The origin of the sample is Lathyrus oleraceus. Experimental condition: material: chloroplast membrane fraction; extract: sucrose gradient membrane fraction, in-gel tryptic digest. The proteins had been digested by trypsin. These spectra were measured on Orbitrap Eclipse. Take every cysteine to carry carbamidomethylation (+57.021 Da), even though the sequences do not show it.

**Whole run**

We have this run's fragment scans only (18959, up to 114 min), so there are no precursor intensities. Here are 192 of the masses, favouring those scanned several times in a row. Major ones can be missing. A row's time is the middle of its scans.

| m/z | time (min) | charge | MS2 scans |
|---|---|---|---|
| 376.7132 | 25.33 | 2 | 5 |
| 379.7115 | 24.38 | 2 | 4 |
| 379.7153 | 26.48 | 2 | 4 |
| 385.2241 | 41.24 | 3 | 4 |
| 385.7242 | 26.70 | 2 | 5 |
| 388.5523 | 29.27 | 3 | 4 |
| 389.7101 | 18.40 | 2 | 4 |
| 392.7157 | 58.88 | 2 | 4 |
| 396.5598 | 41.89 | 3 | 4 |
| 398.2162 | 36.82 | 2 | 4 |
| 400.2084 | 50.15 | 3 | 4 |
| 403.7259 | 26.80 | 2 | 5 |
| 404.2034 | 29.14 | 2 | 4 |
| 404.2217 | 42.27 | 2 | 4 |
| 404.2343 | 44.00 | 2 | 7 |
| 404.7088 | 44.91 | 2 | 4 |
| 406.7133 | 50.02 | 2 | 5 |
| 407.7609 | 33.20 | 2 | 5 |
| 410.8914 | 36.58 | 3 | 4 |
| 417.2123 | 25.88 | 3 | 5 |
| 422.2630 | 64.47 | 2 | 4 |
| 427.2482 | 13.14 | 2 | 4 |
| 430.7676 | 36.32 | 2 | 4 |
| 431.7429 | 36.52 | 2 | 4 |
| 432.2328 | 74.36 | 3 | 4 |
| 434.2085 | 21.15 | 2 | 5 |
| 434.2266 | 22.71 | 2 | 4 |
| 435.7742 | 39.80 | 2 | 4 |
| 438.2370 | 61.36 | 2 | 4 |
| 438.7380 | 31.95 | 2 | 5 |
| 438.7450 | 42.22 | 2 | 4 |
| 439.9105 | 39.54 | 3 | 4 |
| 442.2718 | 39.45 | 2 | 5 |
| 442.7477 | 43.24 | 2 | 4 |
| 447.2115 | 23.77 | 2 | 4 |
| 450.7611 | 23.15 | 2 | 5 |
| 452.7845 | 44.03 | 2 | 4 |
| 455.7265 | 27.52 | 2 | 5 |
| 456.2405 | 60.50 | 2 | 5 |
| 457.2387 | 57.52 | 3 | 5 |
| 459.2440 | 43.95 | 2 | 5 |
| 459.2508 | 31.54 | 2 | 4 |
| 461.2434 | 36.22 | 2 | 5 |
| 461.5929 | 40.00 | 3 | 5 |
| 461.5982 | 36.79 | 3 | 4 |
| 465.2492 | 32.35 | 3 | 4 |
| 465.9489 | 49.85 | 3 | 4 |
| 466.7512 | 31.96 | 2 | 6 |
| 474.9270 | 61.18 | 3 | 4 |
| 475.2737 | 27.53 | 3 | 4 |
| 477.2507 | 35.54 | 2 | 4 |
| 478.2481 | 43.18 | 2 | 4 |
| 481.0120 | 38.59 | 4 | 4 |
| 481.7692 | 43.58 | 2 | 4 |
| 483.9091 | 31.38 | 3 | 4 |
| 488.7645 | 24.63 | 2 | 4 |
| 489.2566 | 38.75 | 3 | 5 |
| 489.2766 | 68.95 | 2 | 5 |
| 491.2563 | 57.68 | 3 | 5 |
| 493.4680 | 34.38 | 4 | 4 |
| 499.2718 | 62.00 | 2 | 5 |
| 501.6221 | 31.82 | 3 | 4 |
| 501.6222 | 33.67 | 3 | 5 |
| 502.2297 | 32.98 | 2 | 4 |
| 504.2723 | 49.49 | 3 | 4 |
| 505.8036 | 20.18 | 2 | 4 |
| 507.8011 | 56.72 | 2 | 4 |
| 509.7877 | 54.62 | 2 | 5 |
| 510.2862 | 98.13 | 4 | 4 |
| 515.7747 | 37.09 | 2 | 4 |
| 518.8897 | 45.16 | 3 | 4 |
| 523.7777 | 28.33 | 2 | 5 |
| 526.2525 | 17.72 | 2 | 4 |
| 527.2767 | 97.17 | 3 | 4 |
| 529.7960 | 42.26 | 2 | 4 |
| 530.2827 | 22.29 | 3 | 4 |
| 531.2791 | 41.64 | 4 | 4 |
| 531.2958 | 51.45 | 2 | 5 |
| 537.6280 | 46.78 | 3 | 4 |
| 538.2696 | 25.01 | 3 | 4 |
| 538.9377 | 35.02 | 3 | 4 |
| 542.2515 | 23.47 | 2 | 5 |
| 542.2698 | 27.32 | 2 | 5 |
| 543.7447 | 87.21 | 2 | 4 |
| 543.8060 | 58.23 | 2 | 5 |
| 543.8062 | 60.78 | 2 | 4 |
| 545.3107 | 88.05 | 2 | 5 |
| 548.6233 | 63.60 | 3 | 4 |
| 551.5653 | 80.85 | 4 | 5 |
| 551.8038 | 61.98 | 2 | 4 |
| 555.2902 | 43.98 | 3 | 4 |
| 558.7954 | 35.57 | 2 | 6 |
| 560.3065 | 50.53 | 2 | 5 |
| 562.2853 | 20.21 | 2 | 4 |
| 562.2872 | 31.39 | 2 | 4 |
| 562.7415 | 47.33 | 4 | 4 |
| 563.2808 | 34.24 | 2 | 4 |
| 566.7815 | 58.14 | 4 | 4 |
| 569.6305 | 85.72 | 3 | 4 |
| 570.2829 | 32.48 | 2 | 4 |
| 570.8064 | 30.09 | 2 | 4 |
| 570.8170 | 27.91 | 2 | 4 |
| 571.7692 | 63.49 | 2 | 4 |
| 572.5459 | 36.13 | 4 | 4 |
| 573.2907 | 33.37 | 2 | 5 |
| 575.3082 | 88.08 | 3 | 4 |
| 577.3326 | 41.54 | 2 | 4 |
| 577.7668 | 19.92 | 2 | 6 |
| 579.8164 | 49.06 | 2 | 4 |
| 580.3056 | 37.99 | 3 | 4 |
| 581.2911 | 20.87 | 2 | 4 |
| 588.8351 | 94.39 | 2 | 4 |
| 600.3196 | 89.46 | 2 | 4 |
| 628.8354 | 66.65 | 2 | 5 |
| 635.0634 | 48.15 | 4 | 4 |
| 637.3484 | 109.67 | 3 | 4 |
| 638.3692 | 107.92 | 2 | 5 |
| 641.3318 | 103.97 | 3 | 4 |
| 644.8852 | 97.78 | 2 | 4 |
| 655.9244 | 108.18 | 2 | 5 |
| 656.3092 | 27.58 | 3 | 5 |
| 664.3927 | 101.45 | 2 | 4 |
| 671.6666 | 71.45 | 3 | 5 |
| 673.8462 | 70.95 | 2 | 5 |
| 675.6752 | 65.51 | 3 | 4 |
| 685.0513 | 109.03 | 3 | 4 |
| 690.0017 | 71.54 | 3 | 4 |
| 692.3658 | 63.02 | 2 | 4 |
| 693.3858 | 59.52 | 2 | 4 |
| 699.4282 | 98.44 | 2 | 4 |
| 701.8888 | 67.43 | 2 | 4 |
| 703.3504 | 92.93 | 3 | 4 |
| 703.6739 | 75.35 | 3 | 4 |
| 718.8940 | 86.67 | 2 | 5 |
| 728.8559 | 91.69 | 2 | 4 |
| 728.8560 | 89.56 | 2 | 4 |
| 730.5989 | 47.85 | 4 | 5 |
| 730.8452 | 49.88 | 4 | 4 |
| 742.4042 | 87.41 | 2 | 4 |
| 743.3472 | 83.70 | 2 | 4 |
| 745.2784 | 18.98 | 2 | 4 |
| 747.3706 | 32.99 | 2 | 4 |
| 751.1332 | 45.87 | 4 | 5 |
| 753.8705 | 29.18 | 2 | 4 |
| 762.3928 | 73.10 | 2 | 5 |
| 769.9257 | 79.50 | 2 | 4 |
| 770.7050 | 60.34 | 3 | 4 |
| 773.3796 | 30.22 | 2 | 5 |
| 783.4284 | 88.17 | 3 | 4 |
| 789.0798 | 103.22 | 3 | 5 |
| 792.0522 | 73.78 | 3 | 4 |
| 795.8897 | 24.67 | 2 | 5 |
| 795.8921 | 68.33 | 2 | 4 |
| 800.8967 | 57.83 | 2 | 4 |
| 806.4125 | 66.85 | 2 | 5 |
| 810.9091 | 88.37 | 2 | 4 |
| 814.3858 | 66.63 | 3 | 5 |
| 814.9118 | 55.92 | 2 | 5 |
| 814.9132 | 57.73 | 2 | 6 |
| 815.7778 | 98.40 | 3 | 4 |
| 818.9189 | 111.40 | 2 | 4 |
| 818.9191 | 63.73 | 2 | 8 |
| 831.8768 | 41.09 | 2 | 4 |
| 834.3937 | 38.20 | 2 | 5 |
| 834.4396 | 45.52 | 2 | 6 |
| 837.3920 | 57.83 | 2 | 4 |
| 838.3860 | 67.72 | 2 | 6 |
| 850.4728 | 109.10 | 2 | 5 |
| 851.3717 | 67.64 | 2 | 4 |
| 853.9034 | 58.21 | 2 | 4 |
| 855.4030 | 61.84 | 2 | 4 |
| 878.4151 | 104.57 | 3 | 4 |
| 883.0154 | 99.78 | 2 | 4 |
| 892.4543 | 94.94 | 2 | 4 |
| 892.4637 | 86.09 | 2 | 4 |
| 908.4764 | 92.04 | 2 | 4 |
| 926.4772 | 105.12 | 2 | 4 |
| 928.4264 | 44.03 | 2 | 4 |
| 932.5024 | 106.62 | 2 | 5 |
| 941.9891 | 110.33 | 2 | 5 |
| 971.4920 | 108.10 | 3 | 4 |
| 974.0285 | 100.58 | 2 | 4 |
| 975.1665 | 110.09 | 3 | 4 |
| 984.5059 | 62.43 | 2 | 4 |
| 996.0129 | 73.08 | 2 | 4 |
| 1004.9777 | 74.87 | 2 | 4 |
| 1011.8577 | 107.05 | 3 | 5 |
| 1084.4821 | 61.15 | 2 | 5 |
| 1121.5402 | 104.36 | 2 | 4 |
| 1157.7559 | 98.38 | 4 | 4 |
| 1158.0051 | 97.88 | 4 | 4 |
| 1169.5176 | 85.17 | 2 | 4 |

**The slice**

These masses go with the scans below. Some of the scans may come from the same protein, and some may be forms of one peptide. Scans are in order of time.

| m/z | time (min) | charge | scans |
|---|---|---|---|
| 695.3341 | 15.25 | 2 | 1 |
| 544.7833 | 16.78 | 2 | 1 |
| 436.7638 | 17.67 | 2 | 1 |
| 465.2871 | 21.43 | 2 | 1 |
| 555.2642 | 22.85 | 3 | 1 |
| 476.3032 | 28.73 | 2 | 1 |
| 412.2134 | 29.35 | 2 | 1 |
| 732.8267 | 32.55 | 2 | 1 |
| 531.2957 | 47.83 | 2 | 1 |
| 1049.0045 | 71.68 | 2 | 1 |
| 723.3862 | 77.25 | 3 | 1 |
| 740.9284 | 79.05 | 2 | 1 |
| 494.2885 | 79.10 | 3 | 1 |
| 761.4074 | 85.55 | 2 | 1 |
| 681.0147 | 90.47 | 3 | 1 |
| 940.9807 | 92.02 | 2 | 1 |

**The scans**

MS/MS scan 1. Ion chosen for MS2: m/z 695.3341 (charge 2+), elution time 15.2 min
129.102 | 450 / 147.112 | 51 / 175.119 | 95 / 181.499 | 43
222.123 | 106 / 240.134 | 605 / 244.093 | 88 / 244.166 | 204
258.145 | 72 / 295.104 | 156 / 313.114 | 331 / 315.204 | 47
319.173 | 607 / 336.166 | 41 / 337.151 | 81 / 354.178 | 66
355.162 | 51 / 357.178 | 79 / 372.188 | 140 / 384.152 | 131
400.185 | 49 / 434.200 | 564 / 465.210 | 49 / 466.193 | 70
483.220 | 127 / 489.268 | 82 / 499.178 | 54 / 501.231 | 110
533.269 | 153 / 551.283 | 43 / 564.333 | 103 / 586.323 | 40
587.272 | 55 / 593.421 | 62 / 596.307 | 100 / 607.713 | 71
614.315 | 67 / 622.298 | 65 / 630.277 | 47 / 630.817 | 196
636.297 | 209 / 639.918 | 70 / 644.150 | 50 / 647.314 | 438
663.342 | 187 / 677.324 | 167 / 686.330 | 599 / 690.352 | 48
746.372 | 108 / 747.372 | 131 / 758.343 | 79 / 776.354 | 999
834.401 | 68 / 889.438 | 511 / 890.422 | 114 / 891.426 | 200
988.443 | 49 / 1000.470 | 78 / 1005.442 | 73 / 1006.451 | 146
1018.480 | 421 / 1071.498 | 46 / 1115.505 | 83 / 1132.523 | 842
Candidate: EKNEIENVN[Deamidated]GSR
Confidence: confident, 99%
Labelled peaks: 175.119 = y1; 240.134 = b2-H2O; 244.093 = int(NE); 258.145 = b2; 319.173 = y3; 354.178 = b3-H2O; 355.162 = b3-NH3; 357.178 = int(NEI); 372.188 = b3; 434.200 = y4; 483.220 = b4-H2O; 501.231 = b4; 533.269 = y5; 586.323 = a5; 596.307 = b5-H2O; 614.315 = b5; 622.298 = y11-NH3++; 630.817 = y11++; 647.314 = y6; 686.330 = p-H2O++; 758.343 = y7-H2O; 776.354 = y7; 889.438 = y8; 1000.470 = y9-H2O; 1018.480 = y9; 1071.498 = b9; 1115.505 = y10-NH3; 1132.523 = y10

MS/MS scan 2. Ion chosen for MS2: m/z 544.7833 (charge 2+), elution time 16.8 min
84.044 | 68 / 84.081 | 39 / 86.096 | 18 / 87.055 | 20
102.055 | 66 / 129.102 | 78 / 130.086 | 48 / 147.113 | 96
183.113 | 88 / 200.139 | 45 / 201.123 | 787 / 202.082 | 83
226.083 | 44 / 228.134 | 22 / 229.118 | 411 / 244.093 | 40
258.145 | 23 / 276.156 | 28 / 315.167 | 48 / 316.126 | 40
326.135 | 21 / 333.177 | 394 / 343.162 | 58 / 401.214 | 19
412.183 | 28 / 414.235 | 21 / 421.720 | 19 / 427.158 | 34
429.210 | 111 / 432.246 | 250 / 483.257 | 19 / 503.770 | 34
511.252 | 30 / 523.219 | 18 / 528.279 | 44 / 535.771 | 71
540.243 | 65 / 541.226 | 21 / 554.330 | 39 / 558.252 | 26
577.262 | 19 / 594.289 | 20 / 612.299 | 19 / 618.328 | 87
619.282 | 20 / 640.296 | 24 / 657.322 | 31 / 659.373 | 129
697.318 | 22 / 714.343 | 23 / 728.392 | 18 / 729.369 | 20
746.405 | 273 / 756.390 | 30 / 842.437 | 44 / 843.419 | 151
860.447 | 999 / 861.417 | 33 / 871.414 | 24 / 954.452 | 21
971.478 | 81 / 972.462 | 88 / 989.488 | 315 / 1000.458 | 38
Candidate: VENSNLVGEK
Confidence: confident, 99%
Labelled peaks: 84.044 = Imm-E-H2O; 84.081 = Imm-K-NH3; 86.096 = Imm-L/I; 87.055 = Imm-N; 102.055 = Imm-E; 129.102 = y1-H2O; 130.086 = y1-NH3; 147.113 = y1; 200.139 = int(NL-CO); 201.123 = a2; 202.082 = int(NS); 226.083 = int(EN-H2O); 228.134 = int(NL); 229.118 = b2; 244.093 = int(EN); 258.145 = y2-H2O; 276.156 = y2; 315.167 = a3; 316.126 = int(NSN); 326.135 = b3-NH3; 333.177 = y3; 343.162 = b3; 412.183 = b4-H2O; 414.235 = y4-H2O; 421.720 = y8-H2O++; 429.210 = int(NSNL); 432.246 = y4; 640.296 = b6-NH3; 657.322 = b6; 659.373 = y6; 728.392 = y7-H2O; 746.405 = y7; 756.390 = b7; 842.437 = y8-H2O; 843.419 = y8-NH3; 860.447 = y8; 971.478 = y9-H2O; 972.462 = y9-NH3; 989.488 = y9

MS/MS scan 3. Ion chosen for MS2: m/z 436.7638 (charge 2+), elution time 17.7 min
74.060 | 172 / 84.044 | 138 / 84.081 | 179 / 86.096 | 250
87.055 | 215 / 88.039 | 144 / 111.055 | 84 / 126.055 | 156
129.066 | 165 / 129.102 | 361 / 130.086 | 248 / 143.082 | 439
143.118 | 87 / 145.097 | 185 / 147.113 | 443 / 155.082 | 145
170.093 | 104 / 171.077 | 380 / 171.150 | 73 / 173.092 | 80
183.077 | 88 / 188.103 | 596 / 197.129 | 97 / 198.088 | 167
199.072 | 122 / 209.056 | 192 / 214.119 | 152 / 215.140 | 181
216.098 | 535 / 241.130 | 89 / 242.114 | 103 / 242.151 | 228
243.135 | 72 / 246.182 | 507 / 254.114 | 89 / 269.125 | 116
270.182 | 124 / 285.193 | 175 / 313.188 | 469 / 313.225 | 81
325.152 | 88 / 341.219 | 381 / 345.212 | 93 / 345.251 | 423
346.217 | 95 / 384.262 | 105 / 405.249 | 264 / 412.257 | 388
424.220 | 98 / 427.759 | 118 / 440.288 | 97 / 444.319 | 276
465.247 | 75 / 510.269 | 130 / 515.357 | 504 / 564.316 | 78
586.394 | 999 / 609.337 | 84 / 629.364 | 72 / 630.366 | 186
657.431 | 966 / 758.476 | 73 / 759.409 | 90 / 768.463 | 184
Candidate: NTAAAVVVK
Confidence: confident, 99%
Labelled peaks: 74.060 = Imm-T; 84.081 = Imm-K-NH3; 87.055 = a1; 129.102 = y1-H2O; 130.086 = y1-NH3; 143.082 = int(AA); 145.097 = int(TA-CO); 147.113 = y1; 155.082 = int(TA-H2O); 173.092 = int(TA); 188.103 = a2; 198.088 = b2-H2O; 199.072 = b2-NH3; 214.119 = int(AAA); 216.098 = b2; 242.151 = int(AAV); 246.182 = y2; 269.125 = b3-H2O; 270.182 = int(AVV); 313.188 = int(AAAV); 341.219 = int(AAVV); 345.251 = y3; 427.759 = p-H2O++; 444.319 = y4; 510.269 = b6-H2O; 515.357 = y5; 586.394 = y6; 609.337 = b7-H2O; 657.431 = y7; 758.476 = y8

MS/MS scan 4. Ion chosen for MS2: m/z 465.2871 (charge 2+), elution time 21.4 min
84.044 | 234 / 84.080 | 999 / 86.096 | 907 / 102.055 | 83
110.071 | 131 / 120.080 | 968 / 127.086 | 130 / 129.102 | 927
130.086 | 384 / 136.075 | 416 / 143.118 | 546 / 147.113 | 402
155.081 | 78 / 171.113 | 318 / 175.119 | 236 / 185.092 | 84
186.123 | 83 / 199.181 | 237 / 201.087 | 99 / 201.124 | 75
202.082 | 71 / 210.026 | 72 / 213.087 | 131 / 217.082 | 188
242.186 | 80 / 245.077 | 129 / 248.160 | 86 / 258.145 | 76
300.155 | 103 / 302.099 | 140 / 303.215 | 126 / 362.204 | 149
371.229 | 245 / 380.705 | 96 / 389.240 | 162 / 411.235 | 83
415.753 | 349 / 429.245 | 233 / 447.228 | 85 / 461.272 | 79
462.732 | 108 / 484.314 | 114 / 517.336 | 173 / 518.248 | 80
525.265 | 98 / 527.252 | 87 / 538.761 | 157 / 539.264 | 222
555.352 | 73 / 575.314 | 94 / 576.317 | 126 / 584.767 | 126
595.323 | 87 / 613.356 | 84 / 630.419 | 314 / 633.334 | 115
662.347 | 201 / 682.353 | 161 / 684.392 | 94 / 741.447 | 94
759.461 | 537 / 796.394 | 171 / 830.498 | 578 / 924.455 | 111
Candidate: VAELKLEK
Confidence: confident, 99%
Labelled peaks: 84.044 = Imm-E-H2O; 84.080 = Imm-K-NH3; 86.096 = Imm-L/I; 102.055 = Imm-E; 129.102 = y1-H2O; 130.086 = y1-NH3; 143.118 = a2; 147.113 = y1; 171.113 = b2; 258.145 = y2-H2O; 300.155 = b3; 371.229 = y3-H2O; 389.240 = y3; 415.753 = y7++; 484.314 = int(ELKL); 517.336 = y4; 630.419 = y5; 741.447 = y6-H2O; 759.461 = y6; 830.498 = y7
Likely also present: KSGVGFGPSNVNTK (3+, m/z 464.58): 248.160 = y2; 362.204 = y3; 429.245 = b5; 461.272 = y4; 575.314 = y5; 576.317 = b6; 633.334 = b7; 662.347 = y6

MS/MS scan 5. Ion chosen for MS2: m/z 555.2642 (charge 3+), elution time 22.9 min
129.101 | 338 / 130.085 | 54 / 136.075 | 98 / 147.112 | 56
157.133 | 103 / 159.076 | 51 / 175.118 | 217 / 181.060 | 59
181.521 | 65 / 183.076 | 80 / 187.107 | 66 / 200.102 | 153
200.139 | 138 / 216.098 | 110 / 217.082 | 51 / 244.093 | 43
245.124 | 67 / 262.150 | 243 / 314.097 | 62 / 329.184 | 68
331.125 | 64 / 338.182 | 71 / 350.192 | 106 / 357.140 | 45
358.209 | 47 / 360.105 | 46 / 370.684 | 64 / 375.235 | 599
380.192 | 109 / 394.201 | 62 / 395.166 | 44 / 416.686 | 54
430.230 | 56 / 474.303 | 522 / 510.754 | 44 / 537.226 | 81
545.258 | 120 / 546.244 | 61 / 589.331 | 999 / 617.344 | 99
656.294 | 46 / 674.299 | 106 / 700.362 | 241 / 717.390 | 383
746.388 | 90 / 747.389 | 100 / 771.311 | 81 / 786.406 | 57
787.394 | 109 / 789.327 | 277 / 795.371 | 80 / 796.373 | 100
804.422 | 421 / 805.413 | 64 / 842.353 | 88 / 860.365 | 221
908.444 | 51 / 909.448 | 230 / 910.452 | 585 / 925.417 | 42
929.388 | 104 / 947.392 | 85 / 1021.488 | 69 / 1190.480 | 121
Candidate: AKETDEN[Deamidated]ASQDVLSR
Confidence: confident, 98%
Labelled peaks: 159.076 = int(AS); 175.118 = y1; 200.139 = b2; 216.098 = int(SQ); 217.082 = int(TD); 244.093 = int(QD); 245.124 = y2-NH3; 262.150 = y2; 329.184 = b3; 331.125 = int(SQD); 350.192 = y6-H2O++; 358.209 = y3-NH3; 360.105 = int(DEN[Deamidated]); 375.235 = y3; 394.201 = y7-NH3++; 395.166 = b7++; 430.230 = b4; 474.303 = y4; 545.258 = b5; 589.331 = y5; 656.294 = b6-H2O; 674.299 = b6; 700.362 = y6-NH3; 717.390 = y6; 771.311 = b7-H2O; 786.406 = y7-H2O; 787.394 = y7-NH3; 789.327 = b7; 804.422 = y7; 842.353 = b8-H2O; 860.365 = b8; 929.388 = b9-H2O; 947.392 = b9; 1190.480 = b11

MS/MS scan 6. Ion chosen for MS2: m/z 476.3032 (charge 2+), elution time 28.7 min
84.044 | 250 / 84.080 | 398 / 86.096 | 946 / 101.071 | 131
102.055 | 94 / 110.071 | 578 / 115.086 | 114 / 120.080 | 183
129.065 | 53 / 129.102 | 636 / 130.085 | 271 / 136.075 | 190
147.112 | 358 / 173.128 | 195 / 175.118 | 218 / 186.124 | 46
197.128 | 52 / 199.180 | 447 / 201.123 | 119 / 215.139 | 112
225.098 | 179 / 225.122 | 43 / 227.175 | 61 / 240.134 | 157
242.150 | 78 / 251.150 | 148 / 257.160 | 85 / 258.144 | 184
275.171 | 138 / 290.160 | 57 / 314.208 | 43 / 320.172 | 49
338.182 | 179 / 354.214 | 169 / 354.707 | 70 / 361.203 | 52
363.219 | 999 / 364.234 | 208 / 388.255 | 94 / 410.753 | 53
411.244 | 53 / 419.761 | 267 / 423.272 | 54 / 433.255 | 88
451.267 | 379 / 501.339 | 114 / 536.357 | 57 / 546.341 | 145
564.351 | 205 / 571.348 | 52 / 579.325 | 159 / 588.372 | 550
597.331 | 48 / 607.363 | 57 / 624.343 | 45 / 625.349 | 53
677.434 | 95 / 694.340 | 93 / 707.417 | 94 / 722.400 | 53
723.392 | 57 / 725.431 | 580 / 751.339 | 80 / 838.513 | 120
Candidate: ILHSLLQK
Confidence: confident, 99%
Labelled peaks: 84.044 = Imm-Q-NH3; 84.080 = Imm-K-NH3; 86.096 = Imm-L/I; 101.071 = Imm-Q; 110.071 = Imm-H; 129.102 = y1-H2O; 130.085 = y1-NH3; 147.112 = y1; 173.128 = int(SL-CO); 199.180 = a2; 201.123 = int(SL); 225.098 = int(HS); 227.175 = b2; 242.150 = int(LQ); 251.150 = int(LH); 257.160 = y2-H2O; 258.144 = y2-NH3; 275.171 = y2; 314.208 = int(SLL); 320.172 = int(LHS-H2O); 338.182 = int(LHS); 354.214 = y6-H2O++; 354.707 = y6-NH3++; 363.219 = y6++; 364.234 = b3; 388.255 = y3; 410.753 = y7-H2O++; 411.244 = y7-NH3++; 419.761 = y7++; 423.272 = a4; 433.255 = b4-H2O; 451.267 = b4; 501.339 = y4; 536.357 = a5; 546.341 = b5-H2O; 564.351 = b5; 571.348 = y5-NH3; 588.372 = y5; 677.434 = b6; 707.417 = y6-H2O; 725.431 = y6; 838.513 = y7

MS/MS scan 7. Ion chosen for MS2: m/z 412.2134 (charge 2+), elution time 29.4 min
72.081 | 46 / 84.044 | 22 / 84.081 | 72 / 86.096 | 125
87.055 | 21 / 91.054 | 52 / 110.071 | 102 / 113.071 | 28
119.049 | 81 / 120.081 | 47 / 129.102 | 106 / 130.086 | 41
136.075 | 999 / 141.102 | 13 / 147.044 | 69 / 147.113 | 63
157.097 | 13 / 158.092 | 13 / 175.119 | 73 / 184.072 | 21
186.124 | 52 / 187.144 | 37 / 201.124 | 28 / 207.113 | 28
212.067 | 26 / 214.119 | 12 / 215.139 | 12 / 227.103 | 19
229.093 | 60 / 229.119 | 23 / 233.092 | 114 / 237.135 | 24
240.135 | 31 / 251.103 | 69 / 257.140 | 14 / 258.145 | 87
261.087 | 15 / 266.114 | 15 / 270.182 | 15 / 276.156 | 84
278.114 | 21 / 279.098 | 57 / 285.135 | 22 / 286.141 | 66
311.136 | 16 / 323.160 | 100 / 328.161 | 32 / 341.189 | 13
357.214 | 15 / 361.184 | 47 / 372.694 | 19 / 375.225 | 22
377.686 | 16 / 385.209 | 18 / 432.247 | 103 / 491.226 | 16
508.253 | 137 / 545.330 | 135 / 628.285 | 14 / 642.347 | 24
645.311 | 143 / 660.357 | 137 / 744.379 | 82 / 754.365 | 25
Candidate: YDLGVEK
Confidence: confident, 99%
Labelled peaks: 72.081 = Imm-V; 84.044 = Imm-E-H2O; 84.081 = Imm-K-NH3; 86.096 = Imm-L/I; 129.102 = y1-H2O; 130.086 = y1-NH3; 136.075 = Imm-Y; 147.113 = y1; 157.097 = int(GV); 201.124 = int(DL-CO); 229.119 = int(DL); 251.103 = a2; 258.145 = y2-H2O; 261.087 = b2-H2O; 270.182 = int(LGV); 276.156 = y2; 279.098 = b2; 286.141 = int(DLG); 357.214 = y3-H2O; 375.225 = y3; 385.209 = int(DLGV); 432.247 = y4; 545.330 = y5; 642.347 = y6-H2O; 660.357 = y6

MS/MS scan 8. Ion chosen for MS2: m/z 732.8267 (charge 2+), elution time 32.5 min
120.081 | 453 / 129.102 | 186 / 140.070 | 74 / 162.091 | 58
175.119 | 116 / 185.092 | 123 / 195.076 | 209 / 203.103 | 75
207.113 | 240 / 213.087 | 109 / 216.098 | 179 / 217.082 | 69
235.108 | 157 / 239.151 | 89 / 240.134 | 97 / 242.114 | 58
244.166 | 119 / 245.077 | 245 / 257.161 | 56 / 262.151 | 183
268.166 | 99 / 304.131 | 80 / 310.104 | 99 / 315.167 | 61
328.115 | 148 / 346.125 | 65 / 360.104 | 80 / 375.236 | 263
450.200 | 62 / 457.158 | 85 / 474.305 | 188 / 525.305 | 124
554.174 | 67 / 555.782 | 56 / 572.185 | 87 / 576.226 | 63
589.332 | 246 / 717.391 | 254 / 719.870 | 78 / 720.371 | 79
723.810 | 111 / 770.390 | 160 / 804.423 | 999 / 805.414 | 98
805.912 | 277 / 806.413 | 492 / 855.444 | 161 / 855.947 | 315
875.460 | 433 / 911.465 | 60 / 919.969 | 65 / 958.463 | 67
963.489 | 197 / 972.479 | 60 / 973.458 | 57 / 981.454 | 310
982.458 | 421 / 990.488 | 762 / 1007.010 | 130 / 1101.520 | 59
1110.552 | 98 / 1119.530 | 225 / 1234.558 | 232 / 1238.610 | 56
Against scan 5, this peptide measures about 199.13 Da lighter. Recurring here: scan 5's y1, y2, y3, y4, y5, y6 and y7. Moved by the same mass: scan 5's b5 to 346.125 (b3 here).
Candidate: ETDEN[Deamidated]ASQDVLSR
Confidence: confident, 99%
Labelled peaks: 175.119 = y1; 203.103 = a2; 213.087 = b2-H2O; 216.098 = int(SQ); 217.082 = int(TD); 245.077 = int(DE); 262.151 = y2; 328.115 = b3-H2O; 346.125 = b3; 360.104 = int(DEN[Deamidated]); 375.236 = y3; 457.158 = b4-H2O; 474.305 = y4; 572.185 = b5-H2O; 589.332 = y5; 717.391 = y6; 804.423 = y7; 875.460 = y8; 972.479 = y9-H2O; 973.458 = y9-NH3; 990.488 = y9; 1101.520 = y10-H2O; 1119.530 = y10; 1234.558 = y11

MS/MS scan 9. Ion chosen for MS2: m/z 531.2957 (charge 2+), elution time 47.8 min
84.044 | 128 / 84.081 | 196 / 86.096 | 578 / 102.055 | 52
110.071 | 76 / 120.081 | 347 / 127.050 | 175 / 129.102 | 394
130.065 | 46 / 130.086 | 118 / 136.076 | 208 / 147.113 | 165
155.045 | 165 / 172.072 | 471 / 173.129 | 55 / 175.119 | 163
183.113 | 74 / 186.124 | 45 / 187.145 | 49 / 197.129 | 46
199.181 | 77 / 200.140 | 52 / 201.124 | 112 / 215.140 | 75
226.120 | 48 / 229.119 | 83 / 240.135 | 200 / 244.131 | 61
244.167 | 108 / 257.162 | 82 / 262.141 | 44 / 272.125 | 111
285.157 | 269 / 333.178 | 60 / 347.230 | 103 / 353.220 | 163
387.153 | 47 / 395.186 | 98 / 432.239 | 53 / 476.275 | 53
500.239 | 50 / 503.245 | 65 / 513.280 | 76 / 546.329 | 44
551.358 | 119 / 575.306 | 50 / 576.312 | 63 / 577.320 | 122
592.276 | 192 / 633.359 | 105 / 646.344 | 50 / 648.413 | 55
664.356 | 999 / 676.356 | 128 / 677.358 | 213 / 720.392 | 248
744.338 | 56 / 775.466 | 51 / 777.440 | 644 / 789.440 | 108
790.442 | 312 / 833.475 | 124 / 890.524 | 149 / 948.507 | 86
Candidate: GNLLSTESLK
Confidence: confident, 99%
Labelled peaks: 84.044 = Imm-E-H2O; 84.081 = Imm-K-NH3; 86.096 = Imm-L/I; 102.055 = Imm-E; 129.102 = y1-H2O; 130.086 = y1-NH3; 147.113 = y1; 155.045 = b2-NH3; 172.072 = b2; 173.129 = int(LS-CO); 183.113 = int(LS-H2O); 201.124 = int(LS); 257.162 = a3; 285.157 = b3; 347.230 = y3; 476.275 = y4; 577.320 = y5; 646.344 = y6-H2O; 664.356 = y6; 777.440 = y7; 890.524 = y8
Likely also present: DGVITLEADK (2+, m/z 530.78): 262.141 = y2; 272.125 = b3; 333.178 = y3; 575.306 = y5; 676.356 = y6; 789.440 = y7

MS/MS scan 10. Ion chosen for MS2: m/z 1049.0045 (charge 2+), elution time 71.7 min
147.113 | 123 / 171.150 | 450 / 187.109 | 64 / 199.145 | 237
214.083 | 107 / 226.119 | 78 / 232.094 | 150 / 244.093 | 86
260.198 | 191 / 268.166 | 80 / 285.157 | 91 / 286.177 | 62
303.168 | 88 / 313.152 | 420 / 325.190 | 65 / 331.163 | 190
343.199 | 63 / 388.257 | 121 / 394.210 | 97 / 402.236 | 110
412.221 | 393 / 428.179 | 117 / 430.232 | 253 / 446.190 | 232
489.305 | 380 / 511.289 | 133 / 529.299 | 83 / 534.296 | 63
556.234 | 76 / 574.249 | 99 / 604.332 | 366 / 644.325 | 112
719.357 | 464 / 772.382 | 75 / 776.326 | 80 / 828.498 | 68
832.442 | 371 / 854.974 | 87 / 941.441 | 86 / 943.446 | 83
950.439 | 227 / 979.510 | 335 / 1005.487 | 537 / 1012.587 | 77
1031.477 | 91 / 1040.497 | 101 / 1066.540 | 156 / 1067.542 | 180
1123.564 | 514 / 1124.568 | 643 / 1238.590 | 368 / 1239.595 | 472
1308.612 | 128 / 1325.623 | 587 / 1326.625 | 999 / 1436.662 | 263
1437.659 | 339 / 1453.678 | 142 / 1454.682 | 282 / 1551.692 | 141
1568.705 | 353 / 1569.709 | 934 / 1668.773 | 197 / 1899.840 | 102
Candidate: VVSGSVDQSDGSFLDDTQLK
Confidence: confident, 99%
Labelled peaks: 147.113 = y1; 171.150 = a2; 187.109 = int(VS); 199.145 = b2; 214.083 = int(SGS-H2O); 232.094 = int(SGS); 244.093 = int(DQ); 260.198 = y2; 268.166 = b3-H2O; 286.177 = b3; 325.190 = b4-H2O; 331.163 = int(VSGS); 343.199 = b4; 388.257 = y3; 402.236 = a5; 412.221 = b5-H2O; 430.232 = b5; 489.305 = y4; 511.289 = b6-H2O; 529.299 = b6; 604.332 = y5; 644.325 = b7; 719.357 = y6; 772.382 = b8; 832.442 = y7; 979.510 = y8; 1031.477 = b11; 1040.497 = p-NH3++; 1066.540 = y9; 1067.542 = y9 13C; 1123.564 = y10; 1124.568 = y10 13C; 1238.590 = y11; 1239.595 = y11 13C; 1308.612 = y12-NH3; 1325.623 = y12; 1436.662 = y13-NH3; 1437.659 = y13-NH3 13C; 1453.678 = y13; 1551.692 = y14-NH3; 1568.705 = y14

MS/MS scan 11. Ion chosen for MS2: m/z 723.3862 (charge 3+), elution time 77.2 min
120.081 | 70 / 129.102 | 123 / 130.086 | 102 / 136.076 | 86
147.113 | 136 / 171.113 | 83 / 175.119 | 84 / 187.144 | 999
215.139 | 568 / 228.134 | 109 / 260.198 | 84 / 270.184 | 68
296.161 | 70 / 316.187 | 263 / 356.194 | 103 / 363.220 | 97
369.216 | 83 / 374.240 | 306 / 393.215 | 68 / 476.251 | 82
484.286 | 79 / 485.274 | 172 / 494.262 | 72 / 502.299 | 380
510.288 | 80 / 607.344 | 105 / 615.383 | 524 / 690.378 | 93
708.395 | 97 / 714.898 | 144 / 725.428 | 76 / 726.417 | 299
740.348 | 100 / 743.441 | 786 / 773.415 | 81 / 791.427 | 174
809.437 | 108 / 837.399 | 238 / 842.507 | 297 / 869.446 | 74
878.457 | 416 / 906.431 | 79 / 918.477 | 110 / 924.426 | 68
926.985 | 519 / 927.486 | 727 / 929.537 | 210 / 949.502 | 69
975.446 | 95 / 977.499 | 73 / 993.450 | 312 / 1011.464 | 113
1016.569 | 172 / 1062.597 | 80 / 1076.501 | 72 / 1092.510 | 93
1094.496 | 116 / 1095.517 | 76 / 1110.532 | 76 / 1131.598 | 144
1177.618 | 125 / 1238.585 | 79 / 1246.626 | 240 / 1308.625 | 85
Candidate: TLTPPPTTIDDSSVQIQNLK
Confidence: confident, 99%
Labelled peaks: 129.102 = y1-H2O; 130.086 = y1-NH3; 147.113 = y1; 187.144 = a2; 215.139 = b2; 228.134 = int(VQ); 260.198 = y2; 296.161 = int(TPP); 316.187 = b3; 356.194 = int(IQN); 374.240 = y3; 393.215 = int(TPPP); 484.286 = y4-H2O; 485.274 = y4-NH3; 494.262 = int(PPPTT); 502.299 = y4; 510.288 = b5; 607.344 = b6; 615.383 = y5; 690.378 = b7-H2O; 708.395 = b7; 726.417 = y6-NH3; 743.441 = y6; 791.427 = b8-H2O; 809.437 = b8; 842.507 = y7; 869.446 = y16-H2O++; 878.457 = y16++; 918.477 = y17-NH3++; 926.985 = y17++; 927.486 = y17++ 13C; 929.537 = y8; 977.499 = y18++; 1016.569 = y9; 1131.598 = y10; 1246.626 = y11; 1308.625 = b13-H2O

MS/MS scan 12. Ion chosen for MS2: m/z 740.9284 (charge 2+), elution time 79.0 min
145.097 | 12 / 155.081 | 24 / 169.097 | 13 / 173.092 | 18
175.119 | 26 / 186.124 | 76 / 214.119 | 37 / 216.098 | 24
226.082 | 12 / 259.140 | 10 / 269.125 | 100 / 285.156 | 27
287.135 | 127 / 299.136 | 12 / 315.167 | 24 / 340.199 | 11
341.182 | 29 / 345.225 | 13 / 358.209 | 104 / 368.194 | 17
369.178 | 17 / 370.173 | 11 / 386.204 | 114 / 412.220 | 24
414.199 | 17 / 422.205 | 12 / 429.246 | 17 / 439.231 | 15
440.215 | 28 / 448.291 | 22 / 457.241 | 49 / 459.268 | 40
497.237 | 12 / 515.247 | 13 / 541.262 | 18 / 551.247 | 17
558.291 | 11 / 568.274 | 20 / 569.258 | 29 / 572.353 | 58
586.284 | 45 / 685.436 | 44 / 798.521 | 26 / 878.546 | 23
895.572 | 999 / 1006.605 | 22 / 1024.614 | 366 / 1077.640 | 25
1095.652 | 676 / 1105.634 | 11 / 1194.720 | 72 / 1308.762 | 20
Candidate: ATNVAEPLLLNAVR
Confidence: confident, 99%
Labelled peaks: 145.097 = a2; 155.081 = b2-H2O; 173.092 = b2; 175.119 = y1; 186.124 = int(NV-CO); 214.119 = int(NV); 216.098 = int(TN); 259.140 = a3; 269.125 = b3-H2O; 285.156 = int(NVA); 287.135 = b3; 315.167 = int(TNV); 345.225 = y3; 358.209 = a4; 368.194 = b4-H2O; 369.178 = b4-NH3; 386.204 = b4; 414.199 = int(NVAE); 429.246 = a5; 439.231 = b5-H2O; 440.215 = b5-NH3; 448.291 = y8++; 457.241 = b5; 459.268 = y4; 558.291 = a6; 568.274 = b6-H2O; 569.258 = b6-NH3; 572.353 = y5; 586.284 = b6; 685.436 = y6; 798.521 = y7; 878.546 = y8-NH3; 895.572 = y8; 1006.605 = y9-H2O; 1024.614 = y9; 1077.640 = y10-H2O; 1095.652 = y10; 1194.720 = y11; 1308.762 = y12

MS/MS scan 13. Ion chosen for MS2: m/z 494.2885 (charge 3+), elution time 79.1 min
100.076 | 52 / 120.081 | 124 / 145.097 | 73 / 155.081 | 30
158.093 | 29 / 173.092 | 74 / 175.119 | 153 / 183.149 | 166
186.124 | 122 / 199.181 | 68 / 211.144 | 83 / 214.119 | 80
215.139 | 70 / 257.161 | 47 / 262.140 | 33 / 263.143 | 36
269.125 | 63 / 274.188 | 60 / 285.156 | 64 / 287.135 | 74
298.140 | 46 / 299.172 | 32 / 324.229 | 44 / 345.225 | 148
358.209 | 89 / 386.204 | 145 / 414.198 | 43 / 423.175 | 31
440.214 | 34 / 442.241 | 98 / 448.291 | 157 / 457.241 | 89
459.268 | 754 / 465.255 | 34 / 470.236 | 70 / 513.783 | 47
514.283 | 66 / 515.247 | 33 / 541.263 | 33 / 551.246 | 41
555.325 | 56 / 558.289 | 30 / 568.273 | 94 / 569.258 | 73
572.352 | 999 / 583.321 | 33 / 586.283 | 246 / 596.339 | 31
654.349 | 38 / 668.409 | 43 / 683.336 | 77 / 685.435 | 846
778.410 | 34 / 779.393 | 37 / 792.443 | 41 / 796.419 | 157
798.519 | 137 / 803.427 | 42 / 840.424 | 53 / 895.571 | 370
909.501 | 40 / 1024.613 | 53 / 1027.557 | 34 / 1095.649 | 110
Same neutral mass as scan 12, at another charge and at about the same time. Shared peaks include scan 12's y4, y5, y6, y7, y8, y8++, y9 and y10.
Candidate: ATNVAEPLLLNAVR
Confidence: confident, 99%
Labelled peaks: 145.097 = a2; 155.081 = b2-H2O; 158.093 = y1-NH3; 173.092 = b2; 175.119 = y1; 183.149 = int(PL-CO); 186.124 = int(NV-CO); 211.144 = int(PL); 214.119 = int(NV); 257.161 = y2-NH3; 269.125 = b3-H2O; 274.188 = y2; 285.156 = int(NVA); 287.135 = b3; 298.140 = int(AEP); 299.172 = int(LNA); 324.229 = int(PLL); 345.225 = y3; 358.209 = a4; 386.204 = b4; 414.198 = int(NVAE); 440.214 = b5-NH3; 442.241 = y4-NH3; 448.291 = y8++; 457.241 = b5; 459.268 = y4; 555.325 = y5-NH3; 558.289 = a6; 568.273 = b6-H2O; 569.258 = b6-NH3; 572.352 = y5; 586.283 = b6; 668.409 = y6-NH3; 683.336 = b7; 685.435 = y6; 778.410 = b8-H2O; 779.393 = b8-NH3; 796.419 = b8; 798.519 = y7; 895.571 = y8; 909.501 = b9; 1024.613 = y9; 1095.649 = y10

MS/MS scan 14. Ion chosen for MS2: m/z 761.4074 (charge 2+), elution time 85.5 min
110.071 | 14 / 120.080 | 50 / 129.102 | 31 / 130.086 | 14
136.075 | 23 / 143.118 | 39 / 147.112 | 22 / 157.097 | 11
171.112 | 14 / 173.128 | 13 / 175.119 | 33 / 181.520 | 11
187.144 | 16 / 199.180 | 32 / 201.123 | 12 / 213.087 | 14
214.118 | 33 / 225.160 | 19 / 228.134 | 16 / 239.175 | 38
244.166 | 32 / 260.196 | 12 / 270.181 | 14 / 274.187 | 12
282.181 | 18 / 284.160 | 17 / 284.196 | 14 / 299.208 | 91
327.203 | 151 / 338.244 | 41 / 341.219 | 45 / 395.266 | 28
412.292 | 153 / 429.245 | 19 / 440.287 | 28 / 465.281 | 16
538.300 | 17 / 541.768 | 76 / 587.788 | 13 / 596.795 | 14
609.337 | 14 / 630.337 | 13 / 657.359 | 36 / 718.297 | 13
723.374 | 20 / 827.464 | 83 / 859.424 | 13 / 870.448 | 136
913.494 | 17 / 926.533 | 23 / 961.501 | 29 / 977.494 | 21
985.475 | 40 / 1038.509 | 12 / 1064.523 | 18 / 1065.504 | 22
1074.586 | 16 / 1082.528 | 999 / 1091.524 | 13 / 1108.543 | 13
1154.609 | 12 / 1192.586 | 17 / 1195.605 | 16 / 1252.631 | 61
Candidate: LGVGIPDFNATYVR
Confidence: confident, 99%
Labelled peaks: 120.080 = Imm-F; 129.102 = int(GV-CO); 136.075 = Imm-Y; 143.118 = a2; 157.097 = int(GV); 171.112 = b2; 175.119 = y1; 213.087 = int(PD); 214.118 = int(GVG); 270.181 = b3; 274.187 = y2; 299.208 = a4; 327.203 = b4; 412.292 = a5; 440.287 = b5; 538.300 = y4; 541.768 = y9++; 609.337 = y5; 723.374 = y6; 870.448 = y7; 985.475 = y8; 1064.523 = y9-H2O; 1065.504 = y9-NH3; 1082.528 = y9; 1195.605 = y10; 1252.631 = y11

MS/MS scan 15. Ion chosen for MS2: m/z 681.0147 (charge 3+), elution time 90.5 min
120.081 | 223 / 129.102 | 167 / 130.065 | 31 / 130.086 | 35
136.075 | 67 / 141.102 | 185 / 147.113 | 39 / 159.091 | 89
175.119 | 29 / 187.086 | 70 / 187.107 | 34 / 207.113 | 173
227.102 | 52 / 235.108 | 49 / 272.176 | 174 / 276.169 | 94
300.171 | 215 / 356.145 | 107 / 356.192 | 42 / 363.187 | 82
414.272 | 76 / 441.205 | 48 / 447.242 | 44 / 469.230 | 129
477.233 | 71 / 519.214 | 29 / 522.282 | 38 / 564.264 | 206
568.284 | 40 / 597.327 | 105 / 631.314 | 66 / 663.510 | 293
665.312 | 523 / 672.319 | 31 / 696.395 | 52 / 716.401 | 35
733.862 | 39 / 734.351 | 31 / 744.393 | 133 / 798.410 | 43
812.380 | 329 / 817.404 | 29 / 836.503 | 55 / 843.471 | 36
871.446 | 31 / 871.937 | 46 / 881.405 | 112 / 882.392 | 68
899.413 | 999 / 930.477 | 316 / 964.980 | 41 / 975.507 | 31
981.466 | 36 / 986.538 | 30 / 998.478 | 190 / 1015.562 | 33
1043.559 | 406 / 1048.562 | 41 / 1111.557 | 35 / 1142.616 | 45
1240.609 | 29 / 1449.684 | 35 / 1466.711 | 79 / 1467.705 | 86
Candidate: LWFKPEELVSFTSNSEK
Confidence: confident, 99%
Labelled peaks: 120.081 = Imm-F; 129.102 = y1-H2O; 130.086 = y1-NH3; 147.113 = y1; 159.091 = Imm-W; 187.107 = int(VS); 207.113 = int(SF-CO); 227.102 = int(PE); 235.108 = int(SF); 272.176 = a2; 276.169 = int(FK); 300.171 = b2; 356.145 = int(PEE); 363.187 = y3; 441.205 = y8-H2O++; 447.242 = b3; 469.230 = int(PEEL); 477.233 = y4; 522.282 = b8++; 564.264 = y5; 665.312 = y6; 733.862 = y13++; 812.380 = y7; 871.446 = y15++; 881.405 = y8-H2O; 882.392 = y8-NH3; 899.413 = y8; 930.477 = b7; 981.466 = y9-NH3; 998.478 = y9; 1015.562 = a8; 1043.559 = b8; 1111.557 = y10; 1142.616 = b9; 1240.609 = y11; 1449.684 = y13-NH3; 1466.711 = y13; 1467.705 = y13 13C

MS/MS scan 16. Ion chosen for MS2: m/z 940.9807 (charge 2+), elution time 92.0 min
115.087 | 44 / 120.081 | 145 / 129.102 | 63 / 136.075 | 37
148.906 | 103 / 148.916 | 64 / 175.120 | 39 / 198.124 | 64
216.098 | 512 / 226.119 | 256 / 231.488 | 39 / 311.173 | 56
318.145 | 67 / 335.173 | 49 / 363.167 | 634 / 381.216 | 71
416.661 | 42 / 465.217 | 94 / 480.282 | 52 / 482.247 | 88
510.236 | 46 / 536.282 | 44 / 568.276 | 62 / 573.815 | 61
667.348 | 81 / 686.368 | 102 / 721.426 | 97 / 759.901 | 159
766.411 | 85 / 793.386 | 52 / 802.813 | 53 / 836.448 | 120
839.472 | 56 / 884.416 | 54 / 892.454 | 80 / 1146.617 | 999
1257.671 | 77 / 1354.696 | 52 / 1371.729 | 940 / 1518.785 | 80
Candidate: TNFFPQPNVDAAVVSFK
Confidence: confident, 99%
Labelled peaks: 120.081 = Imm-F; 129.102 = y1-H2O; 198.124 = int(PQ-CO); 216.098 = b2; 226.119 = int(PQ); 311.173 = int(PNV); 335.173 = a3; 363.167 = b3; 381.216 = y3; 480.282 = y4; 510.236 = b4; 536.282 = int(PQPNV); 568.276 = int(PNVDAA); 573.815 = y11++; 686.368 = y13++; 721.426 = y7; 759.901 = y14++; 836.448 = y8; 1146.617 = y11; 1354.696 = y13-NH3; 1371.729 = y13; 1518.785 = y14

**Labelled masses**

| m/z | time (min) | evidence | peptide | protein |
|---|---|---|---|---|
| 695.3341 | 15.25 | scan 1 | EKNEIENVN[Deamidated]GSR | Uncharacterized protein (A0A9D4WBJ9) |
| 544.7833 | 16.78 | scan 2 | VENSNLVGEK | Uncharacterized protein (A0A9D4WBJ9) |
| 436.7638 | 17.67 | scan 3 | NTAAAVVVK | Uncharacterized protein (A0A9D4WBJ9) |
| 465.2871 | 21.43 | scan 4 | VAELKLEK | Uncharacterized protein (A0A9D4WBJ9) |
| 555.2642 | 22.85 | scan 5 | AKETDEN[Deamidated]ASQDVLSR | Ubiquitin-like protease family profile domain-containing protein (A0A9D4W1D4) |
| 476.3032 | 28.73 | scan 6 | ILHSLLQK | Uroporphyrinogen decarboxylase (A0A9D4WWA2) |
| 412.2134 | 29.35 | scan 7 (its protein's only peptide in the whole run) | YDLGVEK | Ribosomal protein/NADH dehydrogenase domain-containing protein (A0A9D4XQJ6) (rests on one peptide) |
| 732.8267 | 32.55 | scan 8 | ETDEN[Deamidated]ASQDVLSR | Ubiquitin-like protease family profile domain-containing protein (A0A9D4W1D4) |
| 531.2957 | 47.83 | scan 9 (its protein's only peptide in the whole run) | GNLLSTESLK | NAD(P)-binding domain-containing protein (A0A9D5ADC7) (rests on one peptide) |
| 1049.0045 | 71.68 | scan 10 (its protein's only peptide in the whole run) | VVSGSVDQSDGSFLDDTQLK | Ferredoxin (A0A9D4VU09) (rests on one peptide) |
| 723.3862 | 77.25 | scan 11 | TLTPPPTTIDDSSVQIQNLK | Uncharacterized protein (A0A9D4WBJ9) |
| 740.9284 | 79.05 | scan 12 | ATNVAEPLLLNAVR | Uroporphyrinogen decarboxylase (A0A9D4WWA2) |
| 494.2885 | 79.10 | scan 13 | ATNVAEPLLLNAVR | Uroporphyrinogen decarboxylase (A0A9D4WWA2) |
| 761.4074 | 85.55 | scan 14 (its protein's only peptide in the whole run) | LGVGIPDFNATYVR | HR-like lesion-inducer (A0A9D5A837) (rests on one peptide) |
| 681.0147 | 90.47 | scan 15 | LWFKPEELVSFTSNSEK | ndpk |
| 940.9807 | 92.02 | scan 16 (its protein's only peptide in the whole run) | TNFFPQPNVDAAVVSFK | rRNA adenine N(6)-methyltransferase (A0A9D4XXL0) (rests on one peptide) |

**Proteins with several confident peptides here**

- Scans 1, 2, 3, 4 and 11: 5 peptides of Uncharacterized protein (KIW84_064008, A0A9D4WBJ9). These scans cover residues 18-37, 190-201, 252-261, 485-492 and 592-600 of its 686 residues.
- Scans 5 and 8: 2 peptides of Ubiquitin-like protease family profile domain-containing protein (KIW84_061068, A0A9D4W1D4). These scans cover residues 72-86 of its 413 residues.
- Scans 6, 12 and 13: 2 peptides of Uroporphyrinogen decarboxylase (KIW84_053866, A0A9D4WWA2). These scans cover residues 39-52 and 215-222 of its 385 residues.